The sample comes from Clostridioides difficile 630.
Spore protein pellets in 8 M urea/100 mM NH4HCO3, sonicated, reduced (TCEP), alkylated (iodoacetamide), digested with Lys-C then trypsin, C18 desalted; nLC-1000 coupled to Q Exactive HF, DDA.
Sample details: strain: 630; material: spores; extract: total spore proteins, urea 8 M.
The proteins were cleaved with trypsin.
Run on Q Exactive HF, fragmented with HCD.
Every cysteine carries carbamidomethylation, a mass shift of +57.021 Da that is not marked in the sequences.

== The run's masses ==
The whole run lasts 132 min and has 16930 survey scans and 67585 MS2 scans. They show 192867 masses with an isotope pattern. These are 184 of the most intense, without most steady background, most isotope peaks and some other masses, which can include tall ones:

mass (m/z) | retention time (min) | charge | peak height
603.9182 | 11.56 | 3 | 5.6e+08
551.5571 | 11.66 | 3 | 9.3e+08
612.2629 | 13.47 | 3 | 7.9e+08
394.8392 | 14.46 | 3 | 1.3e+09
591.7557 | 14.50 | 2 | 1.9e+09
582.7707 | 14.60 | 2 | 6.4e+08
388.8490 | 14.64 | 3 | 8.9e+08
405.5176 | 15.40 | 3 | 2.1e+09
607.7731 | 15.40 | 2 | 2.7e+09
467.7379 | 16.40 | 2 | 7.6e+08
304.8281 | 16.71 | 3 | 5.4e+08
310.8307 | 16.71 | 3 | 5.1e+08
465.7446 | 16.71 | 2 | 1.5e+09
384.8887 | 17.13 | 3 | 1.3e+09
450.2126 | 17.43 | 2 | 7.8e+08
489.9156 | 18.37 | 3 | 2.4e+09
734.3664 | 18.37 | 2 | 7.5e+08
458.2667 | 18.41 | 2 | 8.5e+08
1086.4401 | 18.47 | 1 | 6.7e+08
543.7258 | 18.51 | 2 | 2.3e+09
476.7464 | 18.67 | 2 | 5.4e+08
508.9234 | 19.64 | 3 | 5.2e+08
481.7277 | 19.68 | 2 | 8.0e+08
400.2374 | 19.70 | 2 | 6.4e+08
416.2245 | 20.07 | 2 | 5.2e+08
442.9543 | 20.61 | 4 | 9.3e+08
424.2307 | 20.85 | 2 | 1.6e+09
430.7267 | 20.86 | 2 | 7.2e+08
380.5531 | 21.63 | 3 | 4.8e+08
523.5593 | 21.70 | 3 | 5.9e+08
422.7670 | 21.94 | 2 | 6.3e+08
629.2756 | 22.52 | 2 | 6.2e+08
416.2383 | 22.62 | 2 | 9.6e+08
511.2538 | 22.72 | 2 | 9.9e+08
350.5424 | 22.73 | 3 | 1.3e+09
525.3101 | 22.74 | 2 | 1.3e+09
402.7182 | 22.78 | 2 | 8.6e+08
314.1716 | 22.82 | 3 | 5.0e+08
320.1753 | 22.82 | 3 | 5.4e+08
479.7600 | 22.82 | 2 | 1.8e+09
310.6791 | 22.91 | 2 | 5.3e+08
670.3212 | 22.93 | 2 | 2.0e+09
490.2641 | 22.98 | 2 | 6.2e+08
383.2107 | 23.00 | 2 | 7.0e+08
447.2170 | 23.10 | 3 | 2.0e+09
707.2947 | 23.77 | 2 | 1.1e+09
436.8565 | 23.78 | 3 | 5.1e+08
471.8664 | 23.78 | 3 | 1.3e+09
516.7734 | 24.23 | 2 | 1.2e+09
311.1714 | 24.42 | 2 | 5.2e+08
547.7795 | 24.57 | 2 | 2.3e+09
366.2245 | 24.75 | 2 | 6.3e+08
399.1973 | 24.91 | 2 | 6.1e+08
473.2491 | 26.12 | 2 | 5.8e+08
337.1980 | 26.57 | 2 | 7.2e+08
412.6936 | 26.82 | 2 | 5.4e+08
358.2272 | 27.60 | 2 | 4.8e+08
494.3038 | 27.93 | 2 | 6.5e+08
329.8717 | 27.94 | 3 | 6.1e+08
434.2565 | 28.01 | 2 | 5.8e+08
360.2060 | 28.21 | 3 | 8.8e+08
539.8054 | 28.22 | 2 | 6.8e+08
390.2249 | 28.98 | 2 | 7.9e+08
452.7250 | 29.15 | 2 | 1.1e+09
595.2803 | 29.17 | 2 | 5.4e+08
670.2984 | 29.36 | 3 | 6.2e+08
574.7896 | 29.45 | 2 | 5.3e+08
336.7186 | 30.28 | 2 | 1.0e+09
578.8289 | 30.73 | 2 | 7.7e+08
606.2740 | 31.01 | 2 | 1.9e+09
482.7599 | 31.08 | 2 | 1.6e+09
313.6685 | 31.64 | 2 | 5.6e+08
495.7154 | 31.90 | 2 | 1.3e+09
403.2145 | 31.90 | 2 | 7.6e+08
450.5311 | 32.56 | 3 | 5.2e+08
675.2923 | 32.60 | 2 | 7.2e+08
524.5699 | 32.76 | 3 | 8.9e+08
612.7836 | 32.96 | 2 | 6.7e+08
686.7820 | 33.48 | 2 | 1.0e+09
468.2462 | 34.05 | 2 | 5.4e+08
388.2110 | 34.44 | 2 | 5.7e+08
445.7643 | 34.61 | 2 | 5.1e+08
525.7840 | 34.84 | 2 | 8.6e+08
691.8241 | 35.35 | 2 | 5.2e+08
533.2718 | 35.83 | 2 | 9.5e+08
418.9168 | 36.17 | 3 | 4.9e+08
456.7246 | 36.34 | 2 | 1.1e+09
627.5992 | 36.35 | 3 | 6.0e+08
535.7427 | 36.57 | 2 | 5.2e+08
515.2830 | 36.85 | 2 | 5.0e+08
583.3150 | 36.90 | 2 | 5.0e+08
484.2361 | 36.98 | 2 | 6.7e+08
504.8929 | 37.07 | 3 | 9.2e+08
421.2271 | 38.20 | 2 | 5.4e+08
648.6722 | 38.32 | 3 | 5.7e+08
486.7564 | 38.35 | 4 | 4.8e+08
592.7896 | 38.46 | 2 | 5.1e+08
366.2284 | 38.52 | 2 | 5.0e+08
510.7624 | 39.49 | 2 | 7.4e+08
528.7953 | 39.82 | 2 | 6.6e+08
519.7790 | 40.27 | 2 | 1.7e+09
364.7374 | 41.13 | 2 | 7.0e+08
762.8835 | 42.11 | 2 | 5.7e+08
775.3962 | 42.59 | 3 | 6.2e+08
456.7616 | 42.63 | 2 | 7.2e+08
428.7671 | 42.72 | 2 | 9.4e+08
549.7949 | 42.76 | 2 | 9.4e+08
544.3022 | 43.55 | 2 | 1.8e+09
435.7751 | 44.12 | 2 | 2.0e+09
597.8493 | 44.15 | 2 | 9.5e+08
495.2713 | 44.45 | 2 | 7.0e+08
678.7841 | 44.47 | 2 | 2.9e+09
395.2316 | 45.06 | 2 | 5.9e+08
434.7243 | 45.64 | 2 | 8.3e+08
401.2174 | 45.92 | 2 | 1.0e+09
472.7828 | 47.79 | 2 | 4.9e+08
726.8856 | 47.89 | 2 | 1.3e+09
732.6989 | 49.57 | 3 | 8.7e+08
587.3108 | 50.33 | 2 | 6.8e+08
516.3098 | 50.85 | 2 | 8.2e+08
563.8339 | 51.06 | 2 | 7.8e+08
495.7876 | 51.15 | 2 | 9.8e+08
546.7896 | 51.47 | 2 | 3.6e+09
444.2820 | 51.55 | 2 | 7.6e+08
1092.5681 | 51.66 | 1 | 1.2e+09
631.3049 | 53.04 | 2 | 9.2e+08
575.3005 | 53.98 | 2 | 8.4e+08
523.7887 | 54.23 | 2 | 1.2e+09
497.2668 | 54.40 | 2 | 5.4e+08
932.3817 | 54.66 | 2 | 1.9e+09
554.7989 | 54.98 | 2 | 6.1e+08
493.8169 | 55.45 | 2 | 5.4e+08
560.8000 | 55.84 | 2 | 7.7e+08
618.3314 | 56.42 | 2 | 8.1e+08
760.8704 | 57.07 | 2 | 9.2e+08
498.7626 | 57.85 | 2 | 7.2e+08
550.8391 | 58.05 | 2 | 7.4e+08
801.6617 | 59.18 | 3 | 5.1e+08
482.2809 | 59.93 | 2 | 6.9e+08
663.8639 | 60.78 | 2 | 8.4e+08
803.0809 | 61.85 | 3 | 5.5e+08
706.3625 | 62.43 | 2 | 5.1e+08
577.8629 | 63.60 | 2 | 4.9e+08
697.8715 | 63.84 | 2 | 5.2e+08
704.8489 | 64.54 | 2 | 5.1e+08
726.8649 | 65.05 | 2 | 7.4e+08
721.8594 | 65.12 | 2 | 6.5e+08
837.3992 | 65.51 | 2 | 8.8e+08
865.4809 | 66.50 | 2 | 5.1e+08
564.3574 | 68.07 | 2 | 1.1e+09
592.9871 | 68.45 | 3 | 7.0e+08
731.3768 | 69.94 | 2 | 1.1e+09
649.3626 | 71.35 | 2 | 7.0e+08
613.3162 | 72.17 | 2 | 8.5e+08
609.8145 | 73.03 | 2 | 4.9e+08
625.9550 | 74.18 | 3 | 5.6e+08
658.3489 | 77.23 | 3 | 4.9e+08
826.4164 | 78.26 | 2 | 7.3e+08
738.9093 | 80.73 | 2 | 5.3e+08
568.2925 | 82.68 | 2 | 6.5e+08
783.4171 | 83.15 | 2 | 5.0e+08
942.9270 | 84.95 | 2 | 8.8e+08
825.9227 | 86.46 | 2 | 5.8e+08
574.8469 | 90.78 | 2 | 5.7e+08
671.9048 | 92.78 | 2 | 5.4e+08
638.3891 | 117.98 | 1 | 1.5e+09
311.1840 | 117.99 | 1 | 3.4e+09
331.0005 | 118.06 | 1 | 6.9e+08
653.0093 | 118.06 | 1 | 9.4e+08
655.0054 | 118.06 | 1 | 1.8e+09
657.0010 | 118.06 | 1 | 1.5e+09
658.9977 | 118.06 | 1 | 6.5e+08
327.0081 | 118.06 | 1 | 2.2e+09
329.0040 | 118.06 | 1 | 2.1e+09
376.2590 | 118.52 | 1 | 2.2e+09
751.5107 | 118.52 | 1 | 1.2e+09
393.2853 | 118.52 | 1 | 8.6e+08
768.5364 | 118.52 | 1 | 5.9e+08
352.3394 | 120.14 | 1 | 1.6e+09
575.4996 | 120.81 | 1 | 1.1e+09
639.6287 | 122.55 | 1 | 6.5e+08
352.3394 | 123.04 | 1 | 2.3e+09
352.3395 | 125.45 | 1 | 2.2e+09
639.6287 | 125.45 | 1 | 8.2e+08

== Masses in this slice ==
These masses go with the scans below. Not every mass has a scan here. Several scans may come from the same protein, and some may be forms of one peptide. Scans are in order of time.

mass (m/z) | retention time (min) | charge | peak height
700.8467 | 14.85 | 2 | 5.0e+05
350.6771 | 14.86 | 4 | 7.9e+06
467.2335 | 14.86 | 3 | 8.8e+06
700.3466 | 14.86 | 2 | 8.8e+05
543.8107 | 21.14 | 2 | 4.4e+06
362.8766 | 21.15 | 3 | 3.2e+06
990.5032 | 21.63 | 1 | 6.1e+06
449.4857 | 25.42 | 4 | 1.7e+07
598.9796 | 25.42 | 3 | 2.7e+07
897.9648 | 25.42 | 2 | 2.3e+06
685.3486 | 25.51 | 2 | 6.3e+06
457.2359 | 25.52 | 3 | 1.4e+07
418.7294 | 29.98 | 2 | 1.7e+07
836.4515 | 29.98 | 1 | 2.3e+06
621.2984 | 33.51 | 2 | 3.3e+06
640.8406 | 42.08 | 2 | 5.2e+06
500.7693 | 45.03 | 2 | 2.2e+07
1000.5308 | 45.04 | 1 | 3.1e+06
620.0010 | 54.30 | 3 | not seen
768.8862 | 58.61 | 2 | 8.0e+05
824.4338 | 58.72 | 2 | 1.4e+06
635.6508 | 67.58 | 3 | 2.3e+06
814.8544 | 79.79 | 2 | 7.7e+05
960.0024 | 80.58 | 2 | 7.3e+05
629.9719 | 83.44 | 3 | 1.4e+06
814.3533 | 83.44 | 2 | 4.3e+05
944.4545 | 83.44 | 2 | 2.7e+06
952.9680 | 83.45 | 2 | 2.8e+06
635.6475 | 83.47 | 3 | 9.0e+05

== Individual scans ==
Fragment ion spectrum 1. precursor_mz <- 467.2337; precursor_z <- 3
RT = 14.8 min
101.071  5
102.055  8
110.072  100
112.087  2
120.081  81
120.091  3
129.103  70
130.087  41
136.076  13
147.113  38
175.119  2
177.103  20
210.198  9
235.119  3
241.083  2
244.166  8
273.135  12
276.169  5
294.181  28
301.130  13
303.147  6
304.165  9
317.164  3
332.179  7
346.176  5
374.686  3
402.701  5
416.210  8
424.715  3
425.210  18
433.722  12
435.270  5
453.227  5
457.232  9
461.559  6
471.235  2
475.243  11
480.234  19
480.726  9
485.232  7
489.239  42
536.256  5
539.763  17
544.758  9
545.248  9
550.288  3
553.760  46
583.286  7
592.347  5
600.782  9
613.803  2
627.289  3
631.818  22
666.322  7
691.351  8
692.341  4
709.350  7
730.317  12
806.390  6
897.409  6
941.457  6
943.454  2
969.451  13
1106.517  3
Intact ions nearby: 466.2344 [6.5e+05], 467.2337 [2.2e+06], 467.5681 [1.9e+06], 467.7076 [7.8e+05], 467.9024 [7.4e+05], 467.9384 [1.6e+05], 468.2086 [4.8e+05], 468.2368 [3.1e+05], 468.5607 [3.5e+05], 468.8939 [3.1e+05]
Peak assignments: y1 = 147.113, y2 = 294.181, y6 = 709.350, y9 2+ = 550.288, y10 2+ = 631.818, b2 = 301.130, b3 = 457.232, b5 2+ = 346.176, b6 2+ = 374.686, b7 2+ = 425.210, b8 2+ = 489.239, b9 = 1106.517, b9 2+ = 553.760, b10 2+ = 627.289, y1-H2O = 129.103, y1-NH3 = 130.087, y2-H2O = 276.169, b8-H2O 2+ = 480.234, b8-NH3 2+ = 480.726, b9-H2O 2+ = 544.758, b9-NH3 2+ = 545.248, a2 = 273.135, parent-NH3 3+ = 461.559, int PH = 235.119, immonium Q = 101.071, immonium E = 102.055, immonium H = 110.072, immonium R-NH3 = 112.087, immonium F = 120.081, immonium Y = 136.076
Interpretation: HYRPHGTQEFK
Confidence in the match: almost certain
Also possible: none

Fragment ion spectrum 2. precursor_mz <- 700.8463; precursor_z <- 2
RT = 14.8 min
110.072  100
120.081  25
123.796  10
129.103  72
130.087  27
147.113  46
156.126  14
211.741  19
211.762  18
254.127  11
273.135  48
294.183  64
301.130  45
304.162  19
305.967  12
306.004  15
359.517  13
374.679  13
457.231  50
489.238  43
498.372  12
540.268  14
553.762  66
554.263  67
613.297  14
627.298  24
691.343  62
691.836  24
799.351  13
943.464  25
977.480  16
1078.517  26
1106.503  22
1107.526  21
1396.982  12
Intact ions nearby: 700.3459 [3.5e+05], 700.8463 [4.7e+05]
Peak assignments: y1 = 147.113, y2 = 294.183, y8 = 943.464, b2 = 301.130, b3 = 457.231, b5 = 691.343, b8 = 977.480, b8 2+ = 489.238, b9 = 1106.503, b9 2+ = 553.762, b10 2+ = 627.298, y1-H2O = 129.103, y1-NH3 = 130.087, a2 = 273.135, a9 = 1078.517, parent-NH3 2+ = 691.836, immonium H = 110.072, immonium F = 120.081, b9 2+ isotope = 554.263
Interpretation: HYRPHGTQEFK picked at isotope +1
Confidence in the match: almost certain
Also possible: none

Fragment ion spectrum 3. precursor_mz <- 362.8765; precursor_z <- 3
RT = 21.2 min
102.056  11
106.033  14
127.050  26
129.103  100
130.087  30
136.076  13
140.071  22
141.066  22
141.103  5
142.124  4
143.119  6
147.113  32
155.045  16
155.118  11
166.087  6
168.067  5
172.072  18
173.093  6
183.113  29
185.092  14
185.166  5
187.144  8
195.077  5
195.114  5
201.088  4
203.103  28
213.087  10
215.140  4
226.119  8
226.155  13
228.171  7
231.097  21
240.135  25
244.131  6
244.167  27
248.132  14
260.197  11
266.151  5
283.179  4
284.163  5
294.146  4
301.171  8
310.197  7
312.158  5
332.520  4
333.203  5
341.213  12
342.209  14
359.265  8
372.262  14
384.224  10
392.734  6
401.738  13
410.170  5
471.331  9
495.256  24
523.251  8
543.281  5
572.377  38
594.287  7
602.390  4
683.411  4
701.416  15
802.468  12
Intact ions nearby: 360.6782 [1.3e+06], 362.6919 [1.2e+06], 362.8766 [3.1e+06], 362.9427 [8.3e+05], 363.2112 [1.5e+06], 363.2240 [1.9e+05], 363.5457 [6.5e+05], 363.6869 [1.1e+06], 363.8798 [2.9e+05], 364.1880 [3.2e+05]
Peak assignments: y1 = 147.113, y2 = 244.167, y3 = 372.262, y4 = 471.331, y5 = 572.377, y6 = 701.416, y7 = 802.468, y7 2+ = 401.738, b2 = 172.072, y1-H2O = 129.103, y1-NH3 = 130.087, y2-H2O = 226.155, y6-H2O = 683.411, y6-H2O 2+ = 342.209, y7-H2O 2+ = 392.734, b2-NH3 = 155.045, immonium E = 102.056
Interpretation: GNITETVKPK
Confidence in the match: almost certain
Also possible: none

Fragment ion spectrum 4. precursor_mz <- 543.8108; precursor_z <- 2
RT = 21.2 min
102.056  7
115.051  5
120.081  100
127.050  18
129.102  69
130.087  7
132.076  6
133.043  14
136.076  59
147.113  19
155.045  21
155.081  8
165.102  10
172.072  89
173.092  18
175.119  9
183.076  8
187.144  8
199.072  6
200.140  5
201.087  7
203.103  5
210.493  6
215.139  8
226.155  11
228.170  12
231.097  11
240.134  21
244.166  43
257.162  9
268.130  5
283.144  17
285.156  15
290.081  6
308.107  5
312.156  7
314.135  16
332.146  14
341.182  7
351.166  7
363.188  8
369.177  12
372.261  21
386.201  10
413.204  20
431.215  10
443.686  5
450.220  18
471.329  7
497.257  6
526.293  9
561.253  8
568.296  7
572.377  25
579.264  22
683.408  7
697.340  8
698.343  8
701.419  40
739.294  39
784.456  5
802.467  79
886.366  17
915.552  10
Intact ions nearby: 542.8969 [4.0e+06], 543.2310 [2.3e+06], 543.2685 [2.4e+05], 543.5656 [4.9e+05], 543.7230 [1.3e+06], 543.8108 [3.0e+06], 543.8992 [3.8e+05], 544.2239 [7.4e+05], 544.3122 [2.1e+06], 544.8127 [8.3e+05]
Same neutral mass as scan 3, in a different charge state and at about the same time. The peaks in common include scan 3's b2, y1, y2, y3, y4, y5, y6 and y7.
Peak assignments: y1 = 147.113, y2 = 244.166, y3 = 372.261, y4 = 471.329, y5 = 572.377, y6 = 701.419, y7 = 802.467, y8 = 915.552, b2 = 172.072, b3 = 285.156, b4 = 386.201, y1-H2O = 129.102, y1-NH3 = 130.087, y2-H2O = 226.155, y6-H2O = 683.408, y7-H2O = 784.456, b2-NH3 = 155.045, b3-NH3 = 268.130, b4-NH3 = 369.177, a3 = 257.162, int TET-H2O = 314.135, int TET = 332.146, int TETV = 431.215, immonium E = 102.056
Interpretation: GNITETVKPK
Confidence in the match: almost certain
Also possible: none
Apparently also in the isolation window: EAFCESSEK (2+), giving b2 = 201.087, y3 = 363.188, y4 = 450.220, y5 = 579.264, y6 = 739.294, y7 = 886.366

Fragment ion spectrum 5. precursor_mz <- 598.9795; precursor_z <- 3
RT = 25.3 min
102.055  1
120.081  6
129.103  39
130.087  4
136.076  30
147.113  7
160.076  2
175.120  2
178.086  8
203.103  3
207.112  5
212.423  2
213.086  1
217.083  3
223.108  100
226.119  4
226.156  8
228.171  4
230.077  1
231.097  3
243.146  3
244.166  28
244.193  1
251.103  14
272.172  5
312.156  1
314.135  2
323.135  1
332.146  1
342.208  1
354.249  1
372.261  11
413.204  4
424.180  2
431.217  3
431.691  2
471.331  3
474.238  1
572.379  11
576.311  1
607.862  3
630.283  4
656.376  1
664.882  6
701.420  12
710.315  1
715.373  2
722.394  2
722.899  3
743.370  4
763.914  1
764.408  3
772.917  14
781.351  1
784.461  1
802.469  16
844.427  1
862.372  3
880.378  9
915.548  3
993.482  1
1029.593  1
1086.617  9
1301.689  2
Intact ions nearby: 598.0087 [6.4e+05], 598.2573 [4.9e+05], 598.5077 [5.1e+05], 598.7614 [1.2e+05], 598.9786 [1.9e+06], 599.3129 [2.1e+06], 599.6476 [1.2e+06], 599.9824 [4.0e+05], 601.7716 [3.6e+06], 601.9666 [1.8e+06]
Against scan 3, the neutral mass is about 708.31 Da heavier. Recurring here: that scan's y1, y2, y3, y4, y5, y6 and y7. Shifted by that mass: scan 3's b2 to 880.378 (b8 here).
Peak assignments: y1 = 147.113, y2 = 244.166, y3 = 372.261, y4 = 471.331, y5 = 572.379, y6 = 701.420, y7 = 802.469, y8 = 915.548, y9 = 1029.593, y10 = 1086.617, y11 2+ = 607.862, y12 2+ = 664.882, y13 2+ = 722.394, y14 2+ = 772.917, b2 = 251.103, b8 = 880.378, y1-H2O = 129.103, y1-NH3 = 130.087, y2-H2O = 226.156, y3-H2O = 354.249, y6-H2O 2+ = 342.208, y7-H2O = 784.461, y14-H2O 2+ = 763.914, y14-NH3 2+ = 764.408, b8-H2O = 862.372, b8-H2O 2+ = 431.691, a2 = 223.108, int TE-CO = 203.103, int TE-H2O = 213.086, int TD = 217.083, int VK = 228.171, int DN = 230.077, int TE = 231.097, int NK = 243.146, int TET-H2O = 314.135, int TET = 332.146, int TETV = 431.217, immonium E = 102.055, immonium Y = 136.076, y13 2+ isotope = 722.899
Interpretation: SYTDNKGNITETVKPK
Confidence in the match: almost certain
Also possible: none

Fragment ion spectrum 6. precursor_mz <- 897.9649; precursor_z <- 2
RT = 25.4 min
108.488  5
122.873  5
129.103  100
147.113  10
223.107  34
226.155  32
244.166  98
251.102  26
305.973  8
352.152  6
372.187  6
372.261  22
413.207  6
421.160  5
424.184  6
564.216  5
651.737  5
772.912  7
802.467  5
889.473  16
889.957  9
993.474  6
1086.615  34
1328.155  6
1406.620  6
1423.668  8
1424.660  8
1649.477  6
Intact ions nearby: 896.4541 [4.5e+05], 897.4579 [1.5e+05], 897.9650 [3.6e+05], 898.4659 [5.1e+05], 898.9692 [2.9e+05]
Same neutral mass as scan 5, at another charge and at about the same time. Recurring here: that scan's b2, y1, y2, y3, y7, y10 and y14 2+.
Peak assignments: y1 = 147.113, y2 = 244.166, y3 = 372.261, y7 = 802.467, y10 = 1086.615, y14 2+ = 772.912, b2 = 251.102, b3 = 352.152, b9 = 993.474, b13 = 1423.668, y1-H2O = 129.103, y2-H2O = 226.155, a2 = 223.107, b13 isotope = 1424.660
Interpretation: SYTDNKGNITETVKPK
Confidence in the match: highly likely
Also possible: none

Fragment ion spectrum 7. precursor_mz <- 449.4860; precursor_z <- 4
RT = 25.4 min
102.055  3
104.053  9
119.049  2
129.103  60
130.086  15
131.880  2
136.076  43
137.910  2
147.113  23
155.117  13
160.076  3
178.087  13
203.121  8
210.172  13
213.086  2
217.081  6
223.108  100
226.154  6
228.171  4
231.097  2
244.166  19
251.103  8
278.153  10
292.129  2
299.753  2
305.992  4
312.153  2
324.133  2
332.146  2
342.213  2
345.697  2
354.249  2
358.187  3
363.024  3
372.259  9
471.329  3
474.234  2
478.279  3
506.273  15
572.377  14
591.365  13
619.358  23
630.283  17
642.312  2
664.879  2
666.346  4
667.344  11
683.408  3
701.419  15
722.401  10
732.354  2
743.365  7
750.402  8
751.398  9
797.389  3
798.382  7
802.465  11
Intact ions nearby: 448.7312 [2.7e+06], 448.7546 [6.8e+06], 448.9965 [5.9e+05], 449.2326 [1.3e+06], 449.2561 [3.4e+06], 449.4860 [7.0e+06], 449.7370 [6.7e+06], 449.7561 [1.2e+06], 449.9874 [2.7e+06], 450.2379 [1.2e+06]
Same neutral mass as scan 6, in a different charge state and at about the same time. The peaks in common include that scan's b2, y1, y2, y3 and y7.
Peak assignments: y1 = 147.113, y2 = 244.166, y3 = 372.259, y4 = 471.329, y5 = 572.377, y6 = 701.419, y7 = 802.465, y12 2+ = 664.879, y13 2+ = 722.401, b2 = 251.103, y1-H2O = 129.103, y1-NH3 = 130.086, y2-H2O = 226.154, y3-H2O = 354.249, y6-H2O = 683.408, y6-H2O 2+ = 342.213, a2 = 223.108, int TE-H2O = 213.086, int TD = 217.081, int VK = 228.171, int TE = 231.097, int TET = 332.146, immonium E = 102.055, immonium Y = 136.076
Interpretation: SYTDNKGNITETVKPK
Confidence in the match: almost certain
Also possible: none

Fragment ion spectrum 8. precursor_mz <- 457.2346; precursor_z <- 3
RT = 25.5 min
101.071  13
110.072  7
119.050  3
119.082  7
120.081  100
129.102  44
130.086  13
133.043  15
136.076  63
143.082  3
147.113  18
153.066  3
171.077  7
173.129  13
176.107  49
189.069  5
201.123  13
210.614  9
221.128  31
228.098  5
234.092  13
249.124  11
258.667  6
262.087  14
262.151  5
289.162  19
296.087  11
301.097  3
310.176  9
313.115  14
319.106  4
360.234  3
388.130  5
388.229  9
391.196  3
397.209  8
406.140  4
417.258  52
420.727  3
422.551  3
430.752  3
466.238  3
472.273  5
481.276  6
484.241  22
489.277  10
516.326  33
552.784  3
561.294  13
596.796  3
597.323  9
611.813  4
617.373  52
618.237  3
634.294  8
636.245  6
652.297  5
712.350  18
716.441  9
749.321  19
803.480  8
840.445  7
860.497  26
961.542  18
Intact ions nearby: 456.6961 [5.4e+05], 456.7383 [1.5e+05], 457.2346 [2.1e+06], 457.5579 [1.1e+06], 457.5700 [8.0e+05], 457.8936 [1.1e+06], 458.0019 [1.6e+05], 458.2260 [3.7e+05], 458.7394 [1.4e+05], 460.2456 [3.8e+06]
Peak assignments: y1 = 147.113, y3 = 360.234, y4 = 417.258, y5 = 516.326, y5 2+ = 258.667, y6 = 617.373, y7 = 716.441, y8 = 803.480, y9 = 860.497, y9 2+ = 430.752, y10 = 961.542, y10 2+ = 481.276, y11 2+ = 561.294, y12 2+ = 611.813, b2 = 249.124, y1-H2O = 129.102, y1-NH3 = 130.086, y10-H2O 2+ = 472.273, b6-H2O = 636.245, a2 = 221.128, int VT-CO = 173.129, int VT = 201.123, int TC-CO = 234.092, int TC = 262.087, int CTG-H2O = 301.097, int CTG = 319.106, int CTGS = 406.140, immonium F = 120.081, immonium C(cam) = 133.043
Interpretation: FTCTGSVTVGGRK
Confidence in the match: almost certain
Also possible: none

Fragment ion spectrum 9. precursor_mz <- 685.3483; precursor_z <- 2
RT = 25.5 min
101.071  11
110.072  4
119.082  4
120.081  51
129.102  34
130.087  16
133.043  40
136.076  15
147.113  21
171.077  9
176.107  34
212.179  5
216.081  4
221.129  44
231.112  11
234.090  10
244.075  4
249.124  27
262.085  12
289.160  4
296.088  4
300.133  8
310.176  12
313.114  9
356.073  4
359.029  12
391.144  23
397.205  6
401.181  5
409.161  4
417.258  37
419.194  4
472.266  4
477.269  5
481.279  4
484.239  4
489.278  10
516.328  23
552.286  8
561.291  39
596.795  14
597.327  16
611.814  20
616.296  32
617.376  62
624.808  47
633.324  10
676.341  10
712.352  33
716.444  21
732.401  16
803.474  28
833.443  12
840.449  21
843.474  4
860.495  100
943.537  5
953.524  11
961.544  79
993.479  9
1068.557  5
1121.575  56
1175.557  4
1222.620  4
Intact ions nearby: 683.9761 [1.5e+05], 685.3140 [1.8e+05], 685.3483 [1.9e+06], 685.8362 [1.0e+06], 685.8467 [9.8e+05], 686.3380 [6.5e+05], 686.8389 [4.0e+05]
Same neutral mass as scan 8, at another charge and at about the same time. The peaks in common include that scan's y6, y7, y8, y9, y10, y10 2+, y11 2+ and y12 2+.
Peak assignments: y1 = 147.113, y4 = 417.258, y5 = 516.328, y6 = 617.376, y7 = 716.444, y8 = 803.474, y9 = 860.495, y10 = 961.544, y10 2+ = 481.279, y11 = 1121.575, y11 2+ = 561.291, y12 = 1222.620, y12 2+ = 611.814, b2 = 249.124, y1-H2O = 129.102, y1-NH3 = 130.087, y9-NH3 = 843.474, y10-H2O = 943.537, y10-H2O 2+ = 472.266, y11-H2O 2+ = 552.286, b2-H2O = 231.112, b3-H2O = 391.144, a2 = 221.129, parent-H2O 2+ = 676.341, int TC-CO = 234.090, int TC-H2O = 244.075, int TC = 262.085, immonium F = 120.081, immonium C(cam) = 133.043
Interpretation: FTCTGSVTVGGRK
Confidence in the match: almost certain
Also possible: none

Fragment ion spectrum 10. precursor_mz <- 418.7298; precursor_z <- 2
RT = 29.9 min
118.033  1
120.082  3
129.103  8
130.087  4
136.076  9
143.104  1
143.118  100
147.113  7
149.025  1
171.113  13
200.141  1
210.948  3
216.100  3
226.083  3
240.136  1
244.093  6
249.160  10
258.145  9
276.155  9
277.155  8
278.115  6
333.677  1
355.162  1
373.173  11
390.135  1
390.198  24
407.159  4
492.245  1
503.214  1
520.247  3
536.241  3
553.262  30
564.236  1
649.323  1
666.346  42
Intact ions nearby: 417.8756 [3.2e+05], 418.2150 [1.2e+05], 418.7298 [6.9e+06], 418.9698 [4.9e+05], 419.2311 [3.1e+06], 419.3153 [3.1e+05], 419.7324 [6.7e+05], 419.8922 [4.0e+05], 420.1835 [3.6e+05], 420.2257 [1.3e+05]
Peak assignments: y1 = 147.113, y2 = 276.155, y3 = 390.198, y4 = 553.262, y5 = 666.346, y5 2+ = 333.677, b2 = 171.113, y1-H2O = 129.103, y1-NH3 = 130.087, y2-H2O = 258.145, y3-NH3 = 373.173, y4-NH3 = 536.241, y5-NH3 = 649.323, a2 = 143.118, int NE-CO = 216.100, int NE-H2O = 226.083, int NE = 244.093, int LY-CO = 249.160, int LY = 277.155, int YN = 278.115, int YNE = 407.159, immonium Y = 136.076
Interpretation: GILYNEK
Confidence in the match: highly likely
Also possible: none

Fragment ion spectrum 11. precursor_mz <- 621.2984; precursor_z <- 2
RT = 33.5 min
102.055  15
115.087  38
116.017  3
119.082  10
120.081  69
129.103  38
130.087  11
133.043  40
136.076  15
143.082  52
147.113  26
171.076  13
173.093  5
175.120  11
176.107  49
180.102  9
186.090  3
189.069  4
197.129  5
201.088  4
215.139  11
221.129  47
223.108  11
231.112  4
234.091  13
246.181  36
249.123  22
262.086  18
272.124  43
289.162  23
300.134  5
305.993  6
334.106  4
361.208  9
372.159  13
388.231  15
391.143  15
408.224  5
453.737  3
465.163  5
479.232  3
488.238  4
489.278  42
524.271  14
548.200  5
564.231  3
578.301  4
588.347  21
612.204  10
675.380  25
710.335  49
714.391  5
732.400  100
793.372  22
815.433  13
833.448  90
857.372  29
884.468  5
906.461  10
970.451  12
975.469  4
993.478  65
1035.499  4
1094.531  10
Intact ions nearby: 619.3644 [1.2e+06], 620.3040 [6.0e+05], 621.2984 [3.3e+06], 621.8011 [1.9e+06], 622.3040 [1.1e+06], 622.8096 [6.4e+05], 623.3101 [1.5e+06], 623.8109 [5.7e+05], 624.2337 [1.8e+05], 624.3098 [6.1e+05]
Compared with scan 8, the neutral mass is about 128.10 Da lighter. Recurring here: that scan's b2. Moved by the same mass: that scan's y4 to 289.162 (y3 here), y5 to 388.231 (y4 here), y6 to 489.278 (y5 here), y7 to 588.347 (y6 here), y8 to 675.380 (y7 here).
Peak assignments: y1 = 175.120, y3 = 289.162, y4 = 388.231, y5 = 489.278, y6 = 588.347, y7 = 675.380, y8 = 732.400, y9 = 833.448, y10 = 993.478, y11 = 1094.531, b2 = 249.123, y8-H2O = 714.391, y9-H2O = 815.433, y9-H2O 2+ = 408.224, y10-H2O = 975.469, y10-H2O 2+ = 488.238, b2-H2O = 231.112, b3-H2O = 391.143, a2 = 221.129, int TC-CO = 234.091, int TC = 262.086, immonium F = 120.081, immonium C(cam) = 133.043
Interpretation: FTCTGSVTVGGR
Confidence in the match: almost certain
Also possible: none
Apparently also in the isolation window: AAEIM[+15.9949]GEYDVK (2+), giving b2 = 143.082, y1 = 147.113, y2 = 246.181, b3 = 272.124, y3 = 361.208, y4 = 524.271, y6 = 710.335, y7 = 857.372, y8 = 970.451

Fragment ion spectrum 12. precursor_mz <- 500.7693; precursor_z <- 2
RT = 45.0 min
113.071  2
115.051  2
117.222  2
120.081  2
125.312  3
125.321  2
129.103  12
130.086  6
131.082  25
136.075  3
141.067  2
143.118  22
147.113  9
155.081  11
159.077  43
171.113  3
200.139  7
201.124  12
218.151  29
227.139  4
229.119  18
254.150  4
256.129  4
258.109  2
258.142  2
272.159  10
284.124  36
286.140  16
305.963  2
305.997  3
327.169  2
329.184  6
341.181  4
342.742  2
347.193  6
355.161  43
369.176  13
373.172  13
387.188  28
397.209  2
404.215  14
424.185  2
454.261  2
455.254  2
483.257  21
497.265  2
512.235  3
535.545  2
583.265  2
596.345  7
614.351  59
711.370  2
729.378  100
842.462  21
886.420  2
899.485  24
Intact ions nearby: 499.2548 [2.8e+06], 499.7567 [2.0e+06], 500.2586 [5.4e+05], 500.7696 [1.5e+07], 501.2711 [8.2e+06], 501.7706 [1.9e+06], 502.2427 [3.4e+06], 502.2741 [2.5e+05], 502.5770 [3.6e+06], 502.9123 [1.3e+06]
Peak assignments: y1 = 147.113, y2 = 218.151, y3 = 347.193, y4 = 404.215, y6 = 614.351, y7 = 729.378, y8 = 842.462, y9 = 899.485, b2 = 159.077, b3 = 272.159, b4 = 387.188, y1-H2O = 129.103, y1-NH3 = 130.086, y2-H2O = 200.139, y2-NH3 = 201.124, y3-H2O = 329.184, y5-H2O = 483.257, y6-H2O = 596.345, y7-H2O = 711.370, b2-H2O = 141.067, b3-H2O = 254.150, b4-H2O = 369.176, a2 = 131.082, int GI-CO = 143.118, int PG = 155.081, int GI = 171.113, int ID = 229.119, int GEA = 258.109, int PGE = 284.124, int GID = 286.140, int PGEA = 355.161, int LPGE = 397.209
Interpretation: TGIDLPGEAK
Confidence in the match: almost certain
Also possible: none

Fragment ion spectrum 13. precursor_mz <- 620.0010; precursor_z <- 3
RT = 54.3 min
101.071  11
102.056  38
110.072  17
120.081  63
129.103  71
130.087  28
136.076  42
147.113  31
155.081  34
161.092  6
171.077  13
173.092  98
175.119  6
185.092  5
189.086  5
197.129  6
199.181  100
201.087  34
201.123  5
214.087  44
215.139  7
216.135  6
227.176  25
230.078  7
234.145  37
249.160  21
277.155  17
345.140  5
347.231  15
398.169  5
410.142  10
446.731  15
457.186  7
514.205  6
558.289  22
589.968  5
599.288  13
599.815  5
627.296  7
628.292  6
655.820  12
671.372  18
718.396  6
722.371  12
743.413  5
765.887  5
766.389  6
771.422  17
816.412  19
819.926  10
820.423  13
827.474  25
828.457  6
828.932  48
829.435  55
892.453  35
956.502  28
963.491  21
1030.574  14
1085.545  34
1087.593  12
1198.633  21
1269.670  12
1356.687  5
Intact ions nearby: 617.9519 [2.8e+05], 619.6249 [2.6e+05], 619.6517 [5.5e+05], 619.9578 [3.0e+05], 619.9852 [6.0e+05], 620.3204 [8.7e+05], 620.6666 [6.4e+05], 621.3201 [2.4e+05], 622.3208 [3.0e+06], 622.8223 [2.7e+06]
Peak assignments: y1 = 147.113, y5 = 558.289, y6 = 671.372, y9 = 956.502, y10 = 1085.545, y11 = 1198.633, y11 2+ = 599.815, y12 = 1269.670, y14 2+ = 722.371, y15 2+ = 765.887, y16 2+ = 816.412, b2 = 227.176, y1-H2O = 129.103, y1-NH3 = 130.087, a2 = 199.181, immonium E = 102.056, y15 2+ isotope = 766.389
Interpretation: LITSSSALEEGVIKD[-18.0106]GEK
Confidence in the match: more likely than not
Also possible: LITSSSALEEGVIKDGE[-18.0106]K (less likely)
The site of the modification is ambiguous.

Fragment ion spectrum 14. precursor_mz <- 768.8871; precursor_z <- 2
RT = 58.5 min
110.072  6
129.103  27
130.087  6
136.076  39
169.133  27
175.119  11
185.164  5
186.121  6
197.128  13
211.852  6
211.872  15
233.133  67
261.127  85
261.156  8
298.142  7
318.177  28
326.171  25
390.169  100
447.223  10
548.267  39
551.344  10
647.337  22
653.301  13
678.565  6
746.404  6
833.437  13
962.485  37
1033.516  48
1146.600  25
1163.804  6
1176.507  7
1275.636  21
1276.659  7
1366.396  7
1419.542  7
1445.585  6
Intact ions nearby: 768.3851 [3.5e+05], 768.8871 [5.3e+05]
Peak assignments: y3 = 261.156, y4 = 318.177, y5 = 447.223, y6 = 548.267, y7 = 647.337, y8 = 746.404, y9 = 833.437, y10 = 962.485, y11 = 1033.516, y12 = 1146.600, b2 = 261.127, b3 = 390.169, y1-H2O = 129.103, y1-NH3 = 130.087, b2-CH4SO = 197.128, b3-CH4SO = 326.171, a2 = 233.133
Interpretation: M[+15.9949]LEIAESVVTEGGGK picked at isotope +1
Confidence in the match: almost certain
Also possible: none

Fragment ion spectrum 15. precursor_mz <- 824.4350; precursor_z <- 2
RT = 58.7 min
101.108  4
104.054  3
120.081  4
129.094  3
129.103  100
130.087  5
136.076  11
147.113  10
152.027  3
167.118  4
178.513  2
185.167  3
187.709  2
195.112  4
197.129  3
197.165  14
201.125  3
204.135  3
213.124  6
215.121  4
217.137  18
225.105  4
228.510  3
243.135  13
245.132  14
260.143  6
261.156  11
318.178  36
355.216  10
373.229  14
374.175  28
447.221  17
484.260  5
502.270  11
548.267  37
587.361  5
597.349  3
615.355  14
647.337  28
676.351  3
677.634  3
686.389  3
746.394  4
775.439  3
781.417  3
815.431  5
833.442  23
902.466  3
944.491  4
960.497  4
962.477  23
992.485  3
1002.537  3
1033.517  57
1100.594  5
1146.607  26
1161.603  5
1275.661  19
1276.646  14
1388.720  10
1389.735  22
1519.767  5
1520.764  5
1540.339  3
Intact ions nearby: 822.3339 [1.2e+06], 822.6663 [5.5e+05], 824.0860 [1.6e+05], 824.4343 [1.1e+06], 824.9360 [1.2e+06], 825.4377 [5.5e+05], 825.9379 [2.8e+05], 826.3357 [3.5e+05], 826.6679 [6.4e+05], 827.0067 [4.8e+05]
Peak assignments: y1 = 147.113, y2 = 204.135, y3 = 261.156, y4 = 318.178, y5 = 447.221, y6 = 548.267, y7 = 647.337, y8 = 746.394, y9 = 833.442, y10 = 962.477, y11 = 1033.517, y12 = 1146.607, y13 = 1275.661, y14 = 1388.720, y15 = 1519.767, b2 = 260.143, b3 = 373.229, b4 = 502.270, b5 = 615.355, b6 = 686.389, b7 = 815.431, b8 = 902.466, b10 = 1100.594, y1-H2O = 129.103, y1-NH3 = 130.087, b3-H2O = 355.216, b4-H2O = 484.260, b5-H2O = 597.349, a1 = 101.108, a5 = 587.361, int VT = 201.125, int ML-CO = 217.137, int LE = 243.135, int ML = 245.132, int MLE = 374.175, immonium M = 104.054, y15 isotope = 1520.764
Interpretation: KMLEIAESVVTEGGGK
Confidence in the match: almost certain
Also possible: none

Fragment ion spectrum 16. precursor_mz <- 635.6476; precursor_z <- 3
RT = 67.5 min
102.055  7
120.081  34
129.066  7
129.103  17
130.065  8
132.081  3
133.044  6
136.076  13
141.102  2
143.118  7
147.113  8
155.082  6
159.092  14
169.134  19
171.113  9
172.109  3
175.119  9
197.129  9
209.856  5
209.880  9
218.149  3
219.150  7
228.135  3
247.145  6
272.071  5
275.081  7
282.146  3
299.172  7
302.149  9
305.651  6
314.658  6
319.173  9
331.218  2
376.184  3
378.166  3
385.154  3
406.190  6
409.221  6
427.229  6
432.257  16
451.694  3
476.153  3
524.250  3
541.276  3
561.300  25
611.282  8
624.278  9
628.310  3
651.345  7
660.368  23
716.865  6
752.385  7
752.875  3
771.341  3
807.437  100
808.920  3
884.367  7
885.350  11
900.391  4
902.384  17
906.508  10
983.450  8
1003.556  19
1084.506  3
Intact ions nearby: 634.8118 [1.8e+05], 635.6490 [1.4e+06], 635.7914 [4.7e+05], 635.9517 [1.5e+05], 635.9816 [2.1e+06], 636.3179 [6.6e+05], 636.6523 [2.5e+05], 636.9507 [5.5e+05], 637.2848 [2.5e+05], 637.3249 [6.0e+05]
Peak assignments: y1 = 175.119, y3 = 319.173, y4 = 432.257, y5 = 561.300, y6 = 660.368, y7 = 807.437, y8 = 906.508, y9 = 1003.556, b3 = 299.172, b4 = 427.229, b5 = 541.276, b6 = 628.310, b8 = 902.384, y3-NH3 = 302.149, b3-NH3 = 282.146, b4-H2O = 409.221, b5-NH3 = 524.250, b6-NH3 = 611.282, b8-H2O = 884.367, b8-NH3 = 885.350, a2 = 172.109, int AV-CO = 143.118, int PV-CO = 169.134, int AV = 171.113, int PV = 197.129, int VF-CO = 219.150, int VQ = 228.135, int VF = 247.145, int CN = 275.081, int NSCN = 476.153, immonium E = 102.055, immonium F = 120.081, immonium C(cam) = 133.044
Interpretation: QAVQNSCNPVFVELGSR
Confidence in the match: almost certain
Also possible: none

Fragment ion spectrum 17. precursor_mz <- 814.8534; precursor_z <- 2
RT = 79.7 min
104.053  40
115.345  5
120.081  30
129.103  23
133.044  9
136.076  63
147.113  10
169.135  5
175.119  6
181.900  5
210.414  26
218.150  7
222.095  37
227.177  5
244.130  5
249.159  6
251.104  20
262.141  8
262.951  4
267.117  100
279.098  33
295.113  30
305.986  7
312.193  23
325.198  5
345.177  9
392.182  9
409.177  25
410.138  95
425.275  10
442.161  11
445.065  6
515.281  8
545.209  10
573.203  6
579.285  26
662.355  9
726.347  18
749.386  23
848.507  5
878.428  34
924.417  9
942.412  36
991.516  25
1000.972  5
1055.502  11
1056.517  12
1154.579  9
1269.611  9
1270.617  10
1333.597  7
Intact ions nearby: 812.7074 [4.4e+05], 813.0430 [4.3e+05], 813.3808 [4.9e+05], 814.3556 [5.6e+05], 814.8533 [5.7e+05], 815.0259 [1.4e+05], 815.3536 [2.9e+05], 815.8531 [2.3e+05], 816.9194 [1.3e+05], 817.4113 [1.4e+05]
Peak assignments: y1 = 147.113, y2 = 262.141, y3 = 409.177, y5 = 579.285, y6 = 726.347, y8 = 942.412, y9 = 1055.502, y11 = 1333.597, b2 = 295.113, b3 = 410.138, b4 = 573.203, y1-H2O = 129.103, y2-H2O = 244.130, y3-CH4SO = 345.177, y5-CH4SO = 515.281, y6-CH4SO = 662.355, y7-CH4SO = 749.386, y8-CH4SO = 878.428, y8-H2O = 924.417, y9-CH4SO = 991.516, y10-CH4SO = 1154.579, a2 = 267.117, a4 = 545.209, int YD-CO = 251.104, int YD = 279.098, int DYI = 392.182, int YDY = 442.161, immonium M = 104.053, immonium F = 120.081, immonium Y = 136.076
Interpretation: MYDYIESFGLM[+15.9949]DK picked at isotope +1
Confidence in the match: almost certain
Also possible: none

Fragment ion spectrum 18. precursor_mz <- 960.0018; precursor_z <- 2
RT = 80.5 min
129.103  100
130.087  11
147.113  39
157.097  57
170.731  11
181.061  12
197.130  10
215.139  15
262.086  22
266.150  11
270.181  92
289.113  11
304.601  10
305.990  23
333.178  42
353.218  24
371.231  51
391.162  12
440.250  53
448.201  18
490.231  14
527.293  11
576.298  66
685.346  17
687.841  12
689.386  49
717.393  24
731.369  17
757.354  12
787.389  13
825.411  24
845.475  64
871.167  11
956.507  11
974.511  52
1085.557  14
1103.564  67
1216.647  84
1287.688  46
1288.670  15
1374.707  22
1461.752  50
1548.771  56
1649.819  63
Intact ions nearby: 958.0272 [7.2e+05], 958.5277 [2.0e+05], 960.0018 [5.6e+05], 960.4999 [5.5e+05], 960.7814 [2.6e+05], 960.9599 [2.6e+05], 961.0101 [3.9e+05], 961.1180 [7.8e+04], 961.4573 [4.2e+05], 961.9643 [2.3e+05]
Peak assignments: y1 = 147.113, y3 = 333.178, y4 = 448.201, y5 = 576.298, y6 = 689.386, y8 = 845.475, y9 = 974.511, y10 = 1103.564, y11 = 1216.647, y12 = 1287.688, y13 = 1374.707, y14 = 1461.752, y14 2+ = 731.369, y15 = 1548.771, y16 = 1649.819, y16 2+ = 825.411, b1 = 157.097, b2 = 270.181, b3 = 371.231, y1-NH3 = 130.087, y9-H2O = 956.507, y10-H2O = 1085.557, b3-H2O = 353.218, b4-H2O = 440.250, b7-H2O = 685.346, a1 = 129.103, int IT-H2O = 197.130, int IT = 215.139
Interpretation: [+43.0058]-LITSSSALEEGVIKDGEK
Confidence in the match: highly likely
Also possible: none

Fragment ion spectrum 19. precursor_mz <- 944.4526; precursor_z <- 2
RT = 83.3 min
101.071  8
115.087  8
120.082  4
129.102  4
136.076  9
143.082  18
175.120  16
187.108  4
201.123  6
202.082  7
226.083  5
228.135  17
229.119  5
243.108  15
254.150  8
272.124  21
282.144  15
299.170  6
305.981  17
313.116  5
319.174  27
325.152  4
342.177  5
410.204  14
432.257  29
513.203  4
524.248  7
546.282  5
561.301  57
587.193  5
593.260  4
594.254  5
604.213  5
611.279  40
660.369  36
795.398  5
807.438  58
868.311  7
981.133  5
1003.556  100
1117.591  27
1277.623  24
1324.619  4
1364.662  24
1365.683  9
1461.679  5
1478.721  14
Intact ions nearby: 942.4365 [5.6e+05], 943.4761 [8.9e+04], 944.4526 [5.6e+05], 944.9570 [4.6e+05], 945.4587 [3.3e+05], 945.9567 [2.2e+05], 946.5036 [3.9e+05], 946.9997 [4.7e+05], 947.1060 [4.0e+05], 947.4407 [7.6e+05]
Compared with scan 16, the neutral mass is about 17.03 Da lighter. The peaks in common include that scan's y1, y3, y4, y5, y6, y7 and y9. Shifted by that mass: scan 16's b3 to 282.144, b4 to 410.204, b5 to 524.248, b6 to 611.279.
Peak assignments: y1 = 175.120, y3 = 319.174, y4 = 432.257, y5 = 561.301, y6 = 660.369, y7 = 807.438, y9 = 1003.556, y10 = 1117.591, y11 = 1277.623, y12 = 1364.662, y13 = 1478.721, b3 = 282.144, b4 = 410.204, b5 = 524.248, b6 = 611.279, y13-NH3 = 1461.679, b6-NH3 = 594.254, a3 = 254.150, int VE-CO = 201.123, int NS = 202.082, int VQ = 228.135, int VE = 229.119, int QN = 243.108, int AVQ = 299.170, int VQN = 342.177, immonium Q = 101.071, immonium F = 120.082
Interpretation: [-17.0265]-QAVQNSCNPVFVELGSR
Confidence in the match: almost certain
Also possible: none

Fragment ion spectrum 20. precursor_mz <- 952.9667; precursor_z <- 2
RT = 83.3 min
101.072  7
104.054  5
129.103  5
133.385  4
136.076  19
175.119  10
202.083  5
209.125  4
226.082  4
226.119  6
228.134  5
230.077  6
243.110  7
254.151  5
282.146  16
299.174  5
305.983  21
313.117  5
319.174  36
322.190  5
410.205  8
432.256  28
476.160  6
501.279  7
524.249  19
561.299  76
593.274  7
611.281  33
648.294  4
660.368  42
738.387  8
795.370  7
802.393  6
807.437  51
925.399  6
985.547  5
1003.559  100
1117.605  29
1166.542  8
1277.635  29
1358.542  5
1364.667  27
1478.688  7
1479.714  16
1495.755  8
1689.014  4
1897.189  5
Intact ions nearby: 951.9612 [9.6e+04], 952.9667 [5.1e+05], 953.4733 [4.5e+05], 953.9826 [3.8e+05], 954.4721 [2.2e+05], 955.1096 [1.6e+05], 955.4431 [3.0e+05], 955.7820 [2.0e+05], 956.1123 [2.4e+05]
The same neutral mass as scan 16, at another charge, but 16 min later. Recurring here: that scan's b3, y1, y3, y4, y5, y6, y7 and y9.
Peak assignments: y1 = 175.119, y3 = 319.174, y4 = 432.256, y5 = 561.299, y6 = 660.368, y7 = 807.437, y9 = 1003.559, y10 = 1117.605, y11 = 1277.635, y12 = 1364.667, b3 = 299.174, y9-H2O = 985.547, y14-NH3 2+ = 795.370, b3-NH3 = 282.146, b4-NH3 = 410.205, b5-NH3 = 524.249, b6-NH3 = 611.281, a1 = 101.072, int NS = 202.083, int VQ = 228.134, int QN = 243.110, int NSCN = 476.160
Interpretation: QAVQNSCNPVFVELGSR
Confidence in the match: almost certain
Also possible: none

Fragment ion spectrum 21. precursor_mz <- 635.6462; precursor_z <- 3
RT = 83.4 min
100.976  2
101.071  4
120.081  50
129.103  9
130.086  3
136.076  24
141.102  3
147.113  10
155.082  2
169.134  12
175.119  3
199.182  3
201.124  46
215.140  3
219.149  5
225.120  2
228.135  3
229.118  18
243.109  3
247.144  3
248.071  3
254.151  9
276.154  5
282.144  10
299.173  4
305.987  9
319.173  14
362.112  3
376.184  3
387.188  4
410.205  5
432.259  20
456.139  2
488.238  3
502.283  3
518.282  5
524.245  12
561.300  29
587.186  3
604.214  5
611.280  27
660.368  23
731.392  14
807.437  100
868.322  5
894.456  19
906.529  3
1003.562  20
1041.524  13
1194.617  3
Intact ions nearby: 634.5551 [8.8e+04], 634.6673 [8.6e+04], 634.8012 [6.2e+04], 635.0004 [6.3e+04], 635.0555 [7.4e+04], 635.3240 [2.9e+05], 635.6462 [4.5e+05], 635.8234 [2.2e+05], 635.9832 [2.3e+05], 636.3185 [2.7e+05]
Same neutral mass as scan 20, at another charge and at about the same time. The peaks in common include scan 20's b3, y1, y3, y4, y5, y6, y7 and y9.
Peak assignments: y1 = 175.119, y3 = 319.173, y4 = 432.259, y5 = 561.300, y6 = 660.368, y7 = 807.437, y9 = 1003.562, y9 2+ = 502.283, b3 = 299.173, b3-NH3 = 282.144, b4-NH3 = 410.205, b5-NH3 = 524.245, b6-NH3 = 611.280, a1 = 101.071, int VE-CO = 201.124, int VF-CO = 219.149, int VQ = 228.135, int VE = 229.118, int QN = 243.109, int VF = 247.144, int SC = 248.071, int NSC = 362.112, int ELGS = 387.188, immonium F = 120.081
Interpretation: QAVQNSCNPVFVELGSR
Confidence in the match: almost certain
Also possible: none

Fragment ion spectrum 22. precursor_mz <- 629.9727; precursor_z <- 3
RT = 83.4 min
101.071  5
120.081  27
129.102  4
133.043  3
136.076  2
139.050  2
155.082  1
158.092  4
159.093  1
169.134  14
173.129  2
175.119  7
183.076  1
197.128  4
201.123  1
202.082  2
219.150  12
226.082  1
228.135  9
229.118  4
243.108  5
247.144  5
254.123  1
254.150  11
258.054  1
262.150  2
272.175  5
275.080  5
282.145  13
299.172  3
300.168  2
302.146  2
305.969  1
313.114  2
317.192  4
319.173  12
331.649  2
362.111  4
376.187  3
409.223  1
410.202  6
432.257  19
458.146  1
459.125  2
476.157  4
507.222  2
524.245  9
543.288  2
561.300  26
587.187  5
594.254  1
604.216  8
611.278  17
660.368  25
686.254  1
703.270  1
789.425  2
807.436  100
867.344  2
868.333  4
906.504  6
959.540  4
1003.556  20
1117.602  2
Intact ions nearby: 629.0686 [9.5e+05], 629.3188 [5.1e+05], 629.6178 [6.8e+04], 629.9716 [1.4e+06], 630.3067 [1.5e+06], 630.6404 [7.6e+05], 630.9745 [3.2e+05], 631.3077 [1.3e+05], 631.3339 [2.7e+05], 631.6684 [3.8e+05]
The same neutral mass as scan 19, at another charge and at about the same time. The peaks in common include that scan's y1, y3, y4, y5, y6, y7, y9 and y10.
Peak assignments: y1 = 175.119, y2 = 262.150, y3 = 319.173, y4 = 432.257, y5 = 561.300, y6 = 660.368, y7 = 807.436, y8 = 906.504, y9 = 1003.556, y10 = 1117.602, b2 = 183.076, b3 = 282.145, b4 = 410.202, b5 = 524.245, b6 = 611.278, y1-NH3 = 158.092, y3-NH3 = 302.146, y5-H2O = 543.288, y7-H2O = 789.425, b5-NH3 = 507.222, b6-NH3 = 594.254, b8-H2O = 867.344, b8-NH3 = 868.333, a2 = 155.082, a3 = 254.150, int PV-CO = 169.134, int PV = 197.128, int VE-CO = 201.123, int NS = 202.082, int VF-CO = 219.150, int VQ = 228.135, int VE = 229.118, int QN = 243.108, int VF = 247.144, int CN = 275.080, int AVQ = 299.172, int NSC = 362.111, int FVE = 376.187, int NSCN = 476.157, immonium Q = 101.071, immonium F = 120.081, immonium C(cam) = 133.043
Interpretation: [-17.0265]-QAVQNSCNPVFVELGSR
Confidence in the match: almost certain
Also possible: none

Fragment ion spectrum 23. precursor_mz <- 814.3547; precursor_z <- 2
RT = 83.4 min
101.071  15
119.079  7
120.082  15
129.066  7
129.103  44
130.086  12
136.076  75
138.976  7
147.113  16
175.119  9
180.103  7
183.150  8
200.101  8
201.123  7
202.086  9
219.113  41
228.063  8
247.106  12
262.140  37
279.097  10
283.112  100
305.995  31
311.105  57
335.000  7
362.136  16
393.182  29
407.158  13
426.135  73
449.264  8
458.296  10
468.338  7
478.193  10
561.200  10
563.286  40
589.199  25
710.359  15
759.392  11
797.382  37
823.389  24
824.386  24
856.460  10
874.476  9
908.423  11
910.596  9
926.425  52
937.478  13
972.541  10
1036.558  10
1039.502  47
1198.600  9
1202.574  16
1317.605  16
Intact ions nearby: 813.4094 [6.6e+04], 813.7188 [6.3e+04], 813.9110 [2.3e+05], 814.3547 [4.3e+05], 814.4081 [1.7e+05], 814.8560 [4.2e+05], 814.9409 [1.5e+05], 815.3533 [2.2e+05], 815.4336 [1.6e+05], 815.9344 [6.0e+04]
Peak assignments: y1 = 147.113, y2 = 262.140, y3 = 393.182, y5 = 563.286, y6 = 710.359, y7 = 797.382, y8 = 926.425, y9 = 1039.502, y10 = 1202.574, y11 = 1317.605, b2 = 311.105, b3 = 426.135, b4 = 589.199, y1-H2O = 129.103, y1-NH3 = 130.086, y8-H2O = 908.423, b2-CH4SO = 247.106, b3-CH4SO = 362.136, a2 = 283.112, a4 = 561.200, int YD = 279.097, immonium F = 120.082, immonium Y = 136.076
Interpretation: M[+15.9949]YDYIESFGLMDK
Confidence in the match: almost certain
Also possible: none

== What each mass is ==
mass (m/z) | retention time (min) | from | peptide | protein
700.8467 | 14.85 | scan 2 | HYRPHGTQEFK picked at isotope +1 | spoVD
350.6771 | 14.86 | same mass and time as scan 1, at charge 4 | HYRPHGTQEFK | spoVD
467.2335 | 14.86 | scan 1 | HYRPHGTQEFK | spoVD
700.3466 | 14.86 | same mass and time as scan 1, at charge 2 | HYRPHGTQEFK | spoVD
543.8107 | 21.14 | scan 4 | GNITETVKPK | spoVD
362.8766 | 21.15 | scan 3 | GNITETVKPK | spoVD
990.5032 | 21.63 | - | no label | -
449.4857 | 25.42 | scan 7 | SYTDNKGNITETVKPK | spoVD
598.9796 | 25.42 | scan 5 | SYTDNKGNITETVKPK | spoVD
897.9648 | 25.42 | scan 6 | SYTDNKGNITETVKPK | spoVD
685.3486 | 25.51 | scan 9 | FTCTGSVTVGGRK | spoVD
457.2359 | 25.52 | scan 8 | FTCTGSVTVGGRK | spoVD
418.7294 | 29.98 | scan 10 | GILYNEK | spoVD
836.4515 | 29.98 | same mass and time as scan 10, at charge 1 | GILYNEK | spoVD
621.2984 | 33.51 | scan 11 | FTCTGSVTVGGR | spoVD
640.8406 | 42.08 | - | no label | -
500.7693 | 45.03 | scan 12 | TGIDLPGEAK | spoVD
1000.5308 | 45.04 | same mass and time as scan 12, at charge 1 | TGIDLPGEAK | spoVD
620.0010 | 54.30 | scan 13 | LITSSSALEEGVIKD[-18.0106]GEK (site uncertain) | spoVD
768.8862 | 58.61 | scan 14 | M[+15.9949]LEIAESVVTEGGGK picked at isotope +1 | spoVD
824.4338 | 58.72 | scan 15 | KMLEIAESVVTEGGGK | spoVD
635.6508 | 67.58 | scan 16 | QAVQNSCNPVFVELGSR | spoVD
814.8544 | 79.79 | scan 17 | MYDYIESFGLM[+15.9949]DK picked at isotope +1 | spoVD
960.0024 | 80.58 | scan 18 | [+43.0058]-LITSSSALEEGVIKDGEK | spoVD
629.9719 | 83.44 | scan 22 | [-17.0265]-QAVQNSCNPVFVELGSR | spoVD
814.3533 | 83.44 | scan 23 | M[+15.9949]YDYIESFGLMDK | spoVD
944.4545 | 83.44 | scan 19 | [-17.0265]-QAVQNSCNPVFVELGSR | spoVD
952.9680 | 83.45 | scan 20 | QAVQNSCNPVFVELGSR | spoVD
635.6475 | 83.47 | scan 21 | QAVQNSCNPVFVELGSR | spoVD

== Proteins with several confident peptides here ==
- Scans 1, 2, 3, 4, 5, 6, 7, 8, 9, 10, 11, 12, 13, 14, 15, 16, 17, 18, 19, 20, 21, 22 and 23: 12 peptides of Stage V sporulation protein D (Sporulation-specific penicillin-binding protein) (spoVD, Q182Z0). These scans cover residues 315-345, 351-378, 384-413, 457-472 and 485-500 of its 659 residues.